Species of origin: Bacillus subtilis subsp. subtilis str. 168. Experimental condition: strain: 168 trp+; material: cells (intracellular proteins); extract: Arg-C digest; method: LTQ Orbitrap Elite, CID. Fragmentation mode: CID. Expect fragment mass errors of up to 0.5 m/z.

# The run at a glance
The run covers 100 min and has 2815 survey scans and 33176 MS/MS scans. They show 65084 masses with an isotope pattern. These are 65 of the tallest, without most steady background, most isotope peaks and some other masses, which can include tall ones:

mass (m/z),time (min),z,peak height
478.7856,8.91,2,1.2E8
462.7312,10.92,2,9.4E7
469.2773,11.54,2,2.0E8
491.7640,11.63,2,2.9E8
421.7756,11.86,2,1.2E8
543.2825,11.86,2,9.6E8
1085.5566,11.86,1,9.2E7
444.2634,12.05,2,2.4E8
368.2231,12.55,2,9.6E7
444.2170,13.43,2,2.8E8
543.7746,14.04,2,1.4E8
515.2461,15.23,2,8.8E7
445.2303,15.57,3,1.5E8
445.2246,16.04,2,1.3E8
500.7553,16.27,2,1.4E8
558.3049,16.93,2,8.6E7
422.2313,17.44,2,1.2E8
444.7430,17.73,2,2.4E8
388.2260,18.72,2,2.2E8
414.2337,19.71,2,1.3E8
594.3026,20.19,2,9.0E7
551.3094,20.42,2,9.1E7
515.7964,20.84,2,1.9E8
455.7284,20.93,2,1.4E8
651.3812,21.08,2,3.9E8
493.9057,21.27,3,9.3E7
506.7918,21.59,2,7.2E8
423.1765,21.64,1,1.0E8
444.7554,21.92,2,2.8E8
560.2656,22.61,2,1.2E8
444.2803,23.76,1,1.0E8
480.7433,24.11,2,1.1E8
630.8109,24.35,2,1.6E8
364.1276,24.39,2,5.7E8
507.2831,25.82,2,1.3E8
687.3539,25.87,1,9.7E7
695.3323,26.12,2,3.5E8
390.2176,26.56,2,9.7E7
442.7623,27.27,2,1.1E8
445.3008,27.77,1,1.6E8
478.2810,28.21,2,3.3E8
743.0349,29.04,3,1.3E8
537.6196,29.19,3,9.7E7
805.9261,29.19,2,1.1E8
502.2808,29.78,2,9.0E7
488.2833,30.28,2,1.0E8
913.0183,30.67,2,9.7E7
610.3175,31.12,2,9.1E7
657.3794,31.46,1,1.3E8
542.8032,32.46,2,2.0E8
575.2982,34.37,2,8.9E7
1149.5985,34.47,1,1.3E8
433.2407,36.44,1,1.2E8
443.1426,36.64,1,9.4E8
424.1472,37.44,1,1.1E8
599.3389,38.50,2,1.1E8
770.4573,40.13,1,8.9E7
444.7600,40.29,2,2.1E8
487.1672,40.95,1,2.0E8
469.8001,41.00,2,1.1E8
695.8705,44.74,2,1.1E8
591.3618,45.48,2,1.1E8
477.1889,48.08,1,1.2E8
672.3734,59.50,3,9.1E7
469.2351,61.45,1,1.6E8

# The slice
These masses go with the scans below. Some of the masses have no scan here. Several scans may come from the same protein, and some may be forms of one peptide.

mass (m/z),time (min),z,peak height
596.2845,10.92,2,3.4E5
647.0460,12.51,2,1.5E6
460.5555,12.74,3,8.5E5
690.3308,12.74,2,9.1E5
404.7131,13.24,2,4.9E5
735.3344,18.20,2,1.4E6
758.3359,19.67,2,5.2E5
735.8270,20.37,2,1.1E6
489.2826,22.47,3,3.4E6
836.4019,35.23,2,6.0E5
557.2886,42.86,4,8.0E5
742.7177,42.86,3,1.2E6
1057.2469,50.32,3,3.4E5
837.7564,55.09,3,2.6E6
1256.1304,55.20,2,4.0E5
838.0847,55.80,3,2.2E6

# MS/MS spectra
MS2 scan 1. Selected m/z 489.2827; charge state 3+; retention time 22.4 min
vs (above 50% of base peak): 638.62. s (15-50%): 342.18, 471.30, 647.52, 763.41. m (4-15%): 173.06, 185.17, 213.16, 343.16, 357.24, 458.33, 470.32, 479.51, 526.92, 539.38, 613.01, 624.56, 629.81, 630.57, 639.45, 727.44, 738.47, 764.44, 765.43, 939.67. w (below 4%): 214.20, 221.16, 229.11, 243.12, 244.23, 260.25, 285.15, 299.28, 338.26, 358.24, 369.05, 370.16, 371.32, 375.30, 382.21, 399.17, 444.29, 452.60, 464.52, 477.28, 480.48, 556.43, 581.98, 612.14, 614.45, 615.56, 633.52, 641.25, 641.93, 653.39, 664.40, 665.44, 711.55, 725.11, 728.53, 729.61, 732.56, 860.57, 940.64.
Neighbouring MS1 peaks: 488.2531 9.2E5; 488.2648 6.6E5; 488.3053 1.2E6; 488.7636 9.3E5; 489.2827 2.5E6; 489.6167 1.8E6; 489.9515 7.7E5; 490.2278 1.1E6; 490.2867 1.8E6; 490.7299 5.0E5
Assignment: no reliable match

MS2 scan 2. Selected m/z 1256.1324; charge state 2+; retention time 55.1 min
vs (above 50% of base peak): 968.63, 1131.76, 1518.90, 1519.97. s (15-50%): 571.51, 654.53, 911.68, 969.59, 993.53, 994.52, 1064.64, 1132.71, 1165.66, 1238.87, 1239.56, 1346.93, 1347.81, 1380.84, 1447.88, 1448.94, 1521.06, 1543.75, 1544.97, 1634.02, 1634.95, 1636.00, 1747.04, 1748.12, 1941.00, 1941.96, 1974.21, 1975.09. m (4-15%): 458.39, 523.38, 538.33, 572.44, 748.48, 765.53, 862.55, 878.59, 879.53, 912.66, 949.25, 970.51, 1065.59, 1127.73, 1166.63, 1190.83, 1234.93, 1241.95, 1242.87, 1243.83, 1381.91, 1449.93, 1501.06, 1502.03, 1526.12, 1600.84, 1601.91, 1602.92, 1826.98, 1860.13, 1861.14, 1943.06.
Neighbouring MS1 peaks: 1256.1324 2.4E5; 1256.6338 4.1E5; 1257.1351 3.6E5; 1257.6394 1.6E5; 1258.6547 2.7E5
Assignment: MKYDNLLDATSQYGPQDLLLGR
Estimated confidence: 99%
From: SPbeta prophage-derived pesticidal crystal protein-like YokG (yokG, O32000)
Fragment ions:
y14 1518.90
y14 iso1 1519.97
y9 968.63
y10 1131.76
b8 993.53
y13 1447.88
y12 1346.93
y12 iso1 1347.81
y13 iso1 1448.94
y5 571.51
y9 iso1 969.59
y15 1634.02
y16 iso1 1748.12
b13 1543.75
b8 iso1 994.52
y10 iso1 1132.71
y18 1974.21
y16 1747.04
b17 1941.00
b12 1380.84
b17 iso1 1941.96
b9 1064.64
b10 1165.66
y8 911.68
y18 iso1 1975.09
b6 765.53
b7 878.59
b9 iso1 1065.59
b10 iso1 1166.63
y8 iso1 912.66
b14 1600.84
b12 iso1 1381.91
y4 458.39
b4 538.33
b7 iso1 879.53
y5 iso1 572.44
b6-NH3 748.48
y17 iso1 1861.14
y21²⁺ 1190.83
y17 1860.13

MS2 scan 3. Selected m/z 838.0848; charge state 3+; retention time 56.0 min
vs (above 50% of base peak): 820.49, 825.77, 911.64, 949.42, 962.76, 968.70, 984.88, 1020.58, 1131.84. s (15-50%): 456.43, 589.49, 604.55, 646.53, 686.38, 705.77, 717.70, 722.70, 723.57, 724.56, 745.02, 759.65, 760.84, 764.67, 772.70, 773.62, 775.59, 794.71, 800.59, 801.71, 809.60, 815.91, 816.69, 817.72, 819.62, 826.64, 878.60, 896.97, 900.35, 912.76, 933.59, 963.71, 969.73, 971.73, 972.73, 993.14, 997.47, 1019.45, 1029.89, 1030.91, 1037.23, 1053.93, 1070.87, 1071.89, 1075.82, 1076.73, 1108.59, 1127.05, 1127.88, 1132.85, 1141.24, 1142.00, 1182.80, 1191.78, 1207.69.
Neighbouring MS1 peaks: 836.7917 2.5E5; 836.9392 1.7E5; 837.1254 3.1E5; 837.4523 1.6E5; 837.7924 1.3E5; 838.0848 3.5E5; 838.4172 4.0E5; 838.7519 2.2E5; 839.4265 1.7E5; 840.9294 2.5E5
Relative to scan 2, the neutral mass is about 0.98 Da heavier. Shared peaks include scan 2's b7, y8, y9 and y10.
Assignment: MKYDNLLDATSQ(deam)YGPQDLLLGR
Estimated confidence: 50%
Other candidates: MKYDNLLDATSQYGPQDLLLGR isolated at M+1 (15%); MKYDN(deam)LLDATSQYGPQDLLLGR (10%); MKYDNLLDATSQYGPQ(deam)DLLLGR (5%)
From: SPbeta prophage-derived pesticidal crystal protein-like YokG (yokG, O32000), if the peptide is right
Fragment ions under the best match:
y9 968.70
y8 911.64
y10 1131.84
y10 iso1 1132.85
y9 iso1 969.73
y6 686.38
b20²⁺ 1141.24
b17²⁺ 971.73
y8 iso1 912.76
b7 878.60
y20²⁺ 1127.05
y21³⁺ 794.71

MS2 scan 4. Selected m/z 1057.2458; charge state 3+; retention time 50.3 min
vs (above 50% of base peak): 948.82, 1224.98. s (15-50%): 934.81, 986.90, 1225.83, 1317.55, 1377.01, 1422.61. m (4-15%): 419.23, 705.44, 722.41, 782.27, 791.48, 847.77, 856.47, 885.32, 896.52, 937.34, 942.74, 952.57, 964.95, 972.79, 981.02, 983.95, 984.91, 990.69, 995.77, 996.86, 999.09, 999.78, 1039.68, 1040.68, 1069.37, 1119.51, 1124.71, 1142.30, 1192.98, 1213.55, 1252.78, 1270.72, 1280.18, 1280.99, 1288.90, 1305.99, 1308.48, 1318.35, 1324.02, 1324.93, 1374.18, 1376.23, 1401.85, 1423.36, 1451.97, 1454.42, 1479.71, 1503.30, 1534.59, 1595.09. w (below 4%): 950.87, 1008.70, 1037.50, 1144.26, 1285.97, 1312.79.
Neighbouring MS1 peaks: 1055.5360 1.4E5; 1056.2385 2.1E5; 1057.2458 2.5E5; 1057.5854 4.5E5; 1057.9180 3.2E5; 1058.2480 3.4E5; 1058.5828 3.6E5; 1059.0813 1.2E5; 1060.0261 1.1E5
Assignment: no reliable match

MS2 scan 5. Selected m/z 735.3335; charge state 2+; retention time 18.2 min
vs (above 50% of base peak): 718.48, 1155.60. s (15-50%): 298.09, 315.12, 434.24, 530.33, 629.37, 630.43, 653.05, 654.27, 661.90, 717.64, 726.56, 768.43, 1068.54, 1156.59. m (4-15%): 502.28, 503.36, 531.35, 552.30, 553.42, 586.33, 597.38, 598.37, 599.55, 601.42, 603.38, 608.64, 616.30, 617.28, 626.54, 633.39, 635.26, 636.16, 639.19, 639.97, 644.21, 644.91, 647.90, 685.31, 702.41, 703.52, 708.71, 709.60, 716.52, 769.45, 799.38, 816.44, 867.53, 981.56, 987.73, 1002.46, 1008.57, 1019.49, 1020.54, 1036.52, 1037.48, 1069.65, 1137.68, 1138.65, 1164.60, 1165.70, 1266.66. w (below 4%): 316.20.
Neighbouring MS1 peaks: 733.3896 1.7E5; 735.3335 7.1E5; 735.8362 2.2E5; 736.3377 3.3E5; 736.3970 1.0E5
Assignment: WQSSNVNGYKSAE
Estimated confidence: 99%
From: UDP-glucose 4-epimerase (galE, P55180)
Fragment ions:
y11 1155.60
y11 iso1 1156.59
y7 768.43
y6 654.27
b12²⁺ 661.90
b2 315.12
parent-H2O²⁺ 726.56
y4 434.24
b2-NH3 298.09
y10 1068.54
b9-NH3 1019.49
b10 1164.60
y9 981.56
b6-NH3 685.31
y8 867.53
b6 702.41
y11-NH3 1138.65
b9 1036.52
y7 iso1 769.45
b5 603.38
b7 816.44
b10 iso1 1165.70
y5 597.38
y10 iso1 1069.65
y12-NH3 1266.66
b7-NH3 799.38
b9-NH3 iso1 1020.54
b5-NH3 586.33
b9 iso1 1037.48
a9 1008.57

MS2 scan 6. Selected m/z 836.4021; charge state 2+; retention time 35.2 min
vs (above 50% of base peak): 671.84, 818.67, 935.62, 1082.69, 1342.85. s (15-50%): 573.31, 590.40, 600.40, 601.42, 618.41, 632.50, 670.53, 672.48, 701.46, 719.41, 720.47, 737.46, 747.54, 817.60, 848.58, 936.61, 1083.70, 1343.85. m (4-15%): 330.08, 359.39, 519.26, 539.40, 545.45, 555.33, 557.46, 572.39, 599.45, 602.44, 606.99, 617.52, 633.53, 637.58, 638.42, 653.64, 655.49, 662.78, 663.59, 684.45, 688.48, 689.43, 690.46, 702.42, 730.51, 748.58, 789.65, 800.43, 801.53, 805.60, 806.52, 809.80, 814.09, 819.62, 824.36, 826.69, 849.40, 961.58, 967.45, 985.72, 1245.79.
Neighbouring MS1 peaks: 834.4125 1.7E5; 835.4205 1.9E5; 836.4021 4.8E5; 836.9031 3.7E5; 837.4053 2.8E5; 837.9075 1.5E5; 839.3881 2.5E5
Assignment: GTGNPYFSTDTTAALR
Estimated confidence: 99%
From: Uridylate kinase (pyrH, O31749)
Fragment ions:
y9 935.62
y12 1342.85
y10 1082.69
y12²⁺ 671.84
b7-H2O 719.41
y9 iso1 936.61
y12 iso1 1343.85
y10 iso1 1083.70
b6-NH3 573.31
y8 848.58
y6 632.50
b7 737.46
b6 590.40
y7 747.54
y11 1245.79
b8 824.36
b8-H2O 806.52
b6-H2O 572.39
y3 359.39
y8 iso1 849.40
y7-NH3 730.51
y6 iso1 633.53

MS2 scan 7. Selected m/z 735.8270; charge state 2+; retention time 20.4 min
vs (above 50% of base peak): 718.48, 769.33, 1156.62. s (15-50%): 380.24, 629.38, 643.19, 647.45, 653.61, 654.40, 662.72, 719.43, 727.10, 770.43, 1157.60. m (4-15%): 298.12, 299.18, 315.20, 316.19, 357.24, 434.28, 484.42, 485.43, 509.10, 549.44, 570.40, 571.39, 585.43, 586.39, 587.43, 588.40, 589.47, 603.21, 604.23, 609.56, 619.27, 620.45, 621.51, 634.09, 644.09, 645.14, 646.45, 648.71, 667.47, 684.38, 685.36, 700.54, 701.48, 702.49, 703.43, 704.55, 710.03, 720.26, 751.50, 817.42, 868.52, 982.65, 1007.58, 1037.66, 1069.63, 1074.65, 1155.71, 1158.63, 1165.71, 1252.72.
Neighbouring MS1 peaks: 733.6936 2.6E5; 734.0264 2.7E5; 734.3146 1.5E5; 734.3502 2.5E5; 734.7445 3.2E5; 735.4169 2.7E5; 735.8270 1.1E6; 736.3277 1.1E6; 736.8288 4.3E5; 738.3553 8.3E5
Relative to scan 5, this peptide measures about 0.99 Da heavier. Recurring here: that scan's b2, b5, b6, y4 and y6.
Assignment: WQSSNVN(deam)GYKSAE
Estimated confidence: 99%
From: UDP-glucose 4-epimerase (galE, P55180)
Fragment ions:
y7 769.33
y11 1156.62
y12²⁺ 643.19
parent-H2O²⁺ 727.10
y11 iso1 1157.60
y6 654.40
y7 iso1 770.43
y4 434.28
b2-NH3 298.12
b5 603.21
b6 702.49
y10 1069.63
y8 868.52
b2 315.20
b6-NH3 685.36
b9 1037.66
b6-H2O 684.38
b10 1165.71
b6 iso1 703.43
y9 982.65
b7 817.42
b5-NH3 586.39
b5-H2O 585.43
y7-H2O 751.50
b5 iso1 604.23
b11 1252.72

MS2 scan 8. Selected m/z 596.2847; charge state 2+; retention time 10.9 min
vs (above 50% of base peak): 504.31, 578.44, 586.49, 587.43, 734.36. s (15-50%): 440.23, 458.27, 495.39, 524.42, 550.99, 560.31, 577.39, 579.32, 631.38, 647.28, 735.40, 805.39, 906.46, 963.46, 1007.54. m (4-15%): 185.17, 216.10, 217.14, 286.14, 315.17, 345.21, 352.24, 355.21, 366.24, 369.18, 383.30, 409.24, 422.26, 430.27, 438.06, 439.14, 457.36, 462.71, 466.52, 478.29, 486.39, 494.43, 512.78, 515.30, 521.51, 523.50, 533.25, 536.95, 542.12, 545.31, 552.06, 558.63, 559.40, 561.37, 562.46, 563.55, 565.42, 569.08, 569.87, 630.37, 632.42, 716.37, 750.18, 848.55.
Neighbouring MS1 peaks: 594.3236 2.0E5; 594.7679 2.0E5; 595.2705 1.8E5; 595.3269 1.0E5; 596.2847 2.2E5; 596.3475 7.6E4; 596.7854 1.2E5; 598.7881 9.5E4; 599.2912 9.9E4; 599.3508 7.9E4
Assignment: AITTASNDQDR
Estimated confidence: 99%
From: SPbeta prophage-derived pesticidal crystal protein-like YokG (yokG, O32000)
Fragment ions:
y6 734.36
parent-H2O²⁺ 587.43
y9²⁺ 504.31
y7 805.39
y9-H2O²⁺ 495.39
y9 1007.54
y8 906.46
y6 iso1 735.40
a7 631.38
b5-H2O 440.23
b5 458.27
y5 647.28
a5 430.27
y4 533.25
b6 545.31
b4-H2O 369.18
y4-H2O 515.30
b3 286.14
y6-H2O 716.37
b2 185.17

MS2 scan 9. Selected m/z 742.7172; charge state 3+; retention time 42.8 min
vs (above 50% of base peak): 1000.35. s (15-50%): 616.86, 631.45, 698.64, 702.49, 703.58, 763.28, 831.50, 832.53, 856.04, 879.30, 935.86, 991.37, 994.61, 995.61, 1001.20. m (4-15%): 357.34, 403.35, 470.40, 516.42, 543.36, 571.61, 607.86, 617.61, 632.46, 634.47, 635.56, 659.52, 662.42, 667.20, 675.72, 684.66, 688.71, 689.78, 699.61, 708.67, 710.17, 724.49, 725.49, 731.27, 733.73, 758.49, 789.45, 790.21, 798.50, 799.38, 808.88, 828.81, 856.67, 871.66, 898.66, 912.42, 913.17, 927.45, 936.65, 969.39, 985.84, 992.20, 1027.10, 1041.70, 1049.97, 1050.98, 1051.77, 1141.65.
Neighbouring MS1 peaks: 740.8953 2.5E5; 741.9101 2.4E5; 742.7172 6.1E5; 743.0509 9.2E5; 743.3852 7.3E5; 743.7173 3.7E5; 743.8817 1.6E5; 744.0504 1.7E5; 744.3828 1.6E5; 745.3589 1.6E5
Assignment: VKEITGKDLTFYEADLLDR
Estimated confidence: 90%
From: UDP-glucose 4-epimerase (galE, P55180)
Fragment ions:
y17²⁺ 1000.35
y6 702.49
y7 831.50
b12²⁺ 698.64
y8 994.61
y15²⁺ 879.30
y16²⁺ 935.86
y5 631.45
b13²⁺ 763.28
b15²⁺ 856.04
y6 iso1 703.58
y8 iso1 995.61
y7 iso1 832.53
b11²⁺ 616.86
y4 516.42
y14²⁺ 828.81
b14²⁺ 798.50
y9 1141.65
y9²⁺ 571.61
b17²⁺ 969.39
b8 871.66
b10²⁺ 543.36
b4 470.40
y3 403.35
y5 iso1 632.46
b3 357.34

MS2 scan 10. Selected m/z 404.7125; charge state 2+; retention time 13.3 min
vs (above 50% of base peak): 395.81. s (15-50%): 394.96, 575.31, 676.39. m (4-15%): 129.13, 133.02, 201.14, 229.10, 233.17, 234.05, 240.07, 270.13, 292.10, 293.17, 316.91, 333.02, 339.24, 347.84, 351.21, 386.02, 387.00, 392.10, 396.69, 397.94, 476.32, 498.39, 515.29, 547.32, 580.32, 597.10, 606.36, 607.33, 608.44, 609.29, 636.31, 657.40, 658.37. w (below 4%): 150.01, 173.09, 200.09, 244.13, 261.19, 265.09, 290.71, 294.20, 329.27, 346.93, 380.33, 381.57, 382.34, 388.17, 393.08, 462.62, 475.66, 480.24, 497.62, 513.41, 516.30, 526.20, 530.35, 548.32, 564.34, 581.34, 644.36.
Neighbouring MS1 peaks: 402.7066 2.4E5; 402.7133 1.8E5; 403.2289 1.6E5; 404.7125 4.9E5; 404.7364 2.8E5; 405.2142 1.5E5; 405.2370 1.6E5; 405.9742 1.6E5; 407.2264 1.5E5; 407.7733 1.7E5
Assignment: AKEFVTN
Estimated confidence: 95%
From: SPbeta prophage-derived pesticidal crystal protein-like YokG (yokG, O32000) (or a close relative)
Fragment ions:
parent-H2O²⁺ 395.81
b6 676.39
b5 575.31
a5 547.32
y2 234.05
y5 609.29
b4 476.32
y1 133.02
b2 200.09
b3 329.27
y4 480.24

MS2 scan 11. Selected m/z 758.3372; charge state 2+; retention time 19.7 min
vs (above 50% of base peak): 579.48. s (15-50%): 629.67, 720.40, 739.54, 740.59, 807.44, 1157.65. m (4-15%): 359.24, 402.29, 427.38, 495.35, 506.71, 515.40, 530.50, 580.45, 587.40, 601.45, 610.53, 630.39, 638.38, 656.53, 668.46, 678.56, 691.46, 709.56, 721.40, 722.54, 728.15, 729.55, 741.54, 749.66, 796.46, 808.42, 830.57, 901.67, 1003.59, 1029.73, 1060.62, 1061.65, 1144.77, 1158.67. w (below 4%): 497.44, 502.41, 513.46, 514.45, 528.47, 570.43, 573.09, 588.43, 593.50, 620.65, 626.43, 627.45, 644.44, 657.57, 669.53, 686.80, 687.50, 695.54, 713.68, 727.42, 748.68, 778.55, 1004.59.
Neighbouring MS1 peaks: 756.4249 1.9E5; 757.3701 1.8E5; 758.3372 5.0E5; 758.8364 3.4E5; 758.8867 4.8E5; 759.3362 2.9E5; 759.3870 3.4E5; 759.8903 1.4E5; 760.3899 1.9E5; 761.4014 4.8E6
Assignment: no peptide assigned

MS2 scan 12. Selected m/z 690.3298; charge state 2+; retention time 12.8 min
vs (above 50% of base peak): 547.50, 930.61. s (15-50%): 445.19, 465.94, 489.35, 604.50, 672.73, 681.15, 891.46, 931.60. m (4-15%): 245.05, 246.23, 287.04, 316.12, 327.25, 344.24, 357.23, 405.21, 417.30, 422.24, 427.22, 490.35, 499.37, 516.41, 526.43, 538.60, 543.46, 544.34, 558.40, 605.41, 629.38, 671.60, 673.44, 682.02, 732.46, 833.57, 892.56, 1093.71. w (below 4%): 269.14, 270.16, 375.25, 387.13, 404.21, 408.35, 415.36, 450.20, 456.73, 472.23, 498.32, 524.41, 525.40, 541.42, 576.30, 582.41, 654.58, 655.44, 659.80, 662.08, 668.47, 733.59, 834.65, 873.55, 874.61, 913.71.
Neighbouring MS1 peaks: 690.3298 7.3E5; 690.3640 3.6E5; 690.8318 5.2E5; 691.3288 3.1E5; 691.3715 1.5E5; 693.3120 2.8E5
Assignment: GNDYPTKDGTGVR
Estimated confidence: 99%
From: UDP-glucose 4-epimerase (galE, P55180)
Fragment ions:
y9 930.61
y10²⁺ 547.50
y9 iso1 931.60
y5 489.35
y6 604.50
y9²⁺ or b9-H2O²⁺ 465.94
b8 891.46
b3 287.04
y5 iso1 490.35
y10-H2O²⁺ 538.60
y8 833.57
y6 iso1 605.41
y7 732.46
a4 422.24
b8 iso1 892.56
y10 1093.71
y8²⁺ 417.30
b3-H2O 269.14
b8-H2O 873.55
y4-NH3 415.36
b4 450.20
y7 iso1 733.59
y8 iso1 834.65

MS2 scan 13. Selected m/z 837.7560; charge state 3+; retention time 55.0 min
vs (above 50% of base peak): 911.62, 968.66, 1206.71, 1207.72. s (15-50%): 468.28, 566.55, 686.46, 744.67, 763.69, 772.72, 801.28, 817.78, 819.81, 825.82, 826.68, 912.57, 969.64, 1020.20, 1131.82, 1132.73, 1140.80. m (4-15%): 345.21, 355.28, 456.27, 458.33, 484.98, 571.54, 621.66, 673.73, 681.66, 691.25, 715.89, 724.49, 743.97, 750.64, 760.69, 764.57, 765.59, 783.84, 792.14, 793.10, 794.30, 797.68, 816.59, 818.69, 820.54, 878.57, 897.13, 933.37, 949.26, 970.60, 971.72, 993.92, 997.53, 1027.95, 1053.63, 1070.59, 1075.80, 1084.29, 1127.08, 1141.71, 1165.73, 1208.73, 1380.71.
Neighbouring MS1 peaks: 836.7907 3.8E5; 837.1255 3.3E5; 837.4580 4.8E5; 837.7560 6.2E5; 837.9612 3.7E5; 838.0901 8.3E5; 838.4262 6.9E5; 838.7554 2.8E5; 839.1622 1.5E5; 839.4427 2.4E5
Same neutral mass as scan 2, at another charge and at about the same time. Recurring here: that scan's b7, b10, b12, y4, y5, y8 and y9.
Assignment: MKYDNLLDATSQYGPQDLLLGR
Estimated confidence: 99%
From: SPbeta prophage-derived pesticidal crystal protein-like YokG (yokG, O32000)
Fragment ions:
y9 968.66
y8 911.62
y10 or b20-H2O²⁺ 1131.82
y9 iso1 969.64
y10²⁺ 566.55
b13²⁺ 772.72
y6 686.46
y15²⁺ 817.78
b14²⁺ 801.28
y8 iso1 912.57
b20²⁺ 1140.80
b14-H2O²⁺ 792.14
b7 878.57
y9²⁺ 484.98
b12²⁺ 691.25
y4 458.33
b19²⁺ 1084.29
y5 571.54
b10 1165.73
y13²⁺ 724.49
b12 1380.71
y3 345.21

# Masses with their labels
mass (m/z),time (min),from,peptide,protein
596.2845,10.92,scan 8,AITTASNDQDR,yokG
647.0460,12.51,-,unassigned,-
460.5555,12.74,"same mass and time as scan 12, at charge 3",GNDYPTKDGTGVR,galE
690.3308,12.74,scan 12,GNDYPTKDGTGVR,galE
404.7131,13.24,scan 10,AKEFVTN,yokG (or a close relative)
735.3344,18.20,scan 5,WQSSNVNGYKSAE,galE
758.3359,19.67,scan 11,unassigned,-
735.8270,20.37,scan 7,WQSSNVN(deam)GYKSAE,galE
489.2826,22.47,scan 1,unassigned,-
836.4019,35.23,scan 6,GTGNPYFSTDTTAALR,pyrH
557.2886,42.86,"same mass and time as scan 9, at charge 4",VKEITGKDLTFYEADLLDR,galE
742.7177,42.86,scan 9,VKEITGKDLTFYEADLLDR,galE
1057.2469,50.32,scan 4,unassigned,-
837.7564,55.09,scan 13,MKYDNLLDATSQYGPQDLLLGR,yokG
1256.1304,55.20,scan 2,MKYDNLLDATSQYGPQDLLLGR,yokG
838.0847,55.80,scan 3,MKYDNLLDATSQ(deam)YGPQDLLLGR (uncertain),"yokG, if the peptide is right"

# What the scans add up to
- Scans 2, 8, 10 and 13: 3 peptides of SPbeta prophage-derived pesticidal crystal protein-like YokG (yokG, O32000). These scans cover residues 1-22, 120-130 and 347-353 of its 357 residues. 1 of the peptides could also come from a close relative. Scan 3 may belong here too.
- Scans 5, 7, 9 and 12: 3 peptides of UDP-glucose 4-epimerase (galE, P55180). These scans cover residues 44-62, 218-230 and 327-339 of its 339 residues.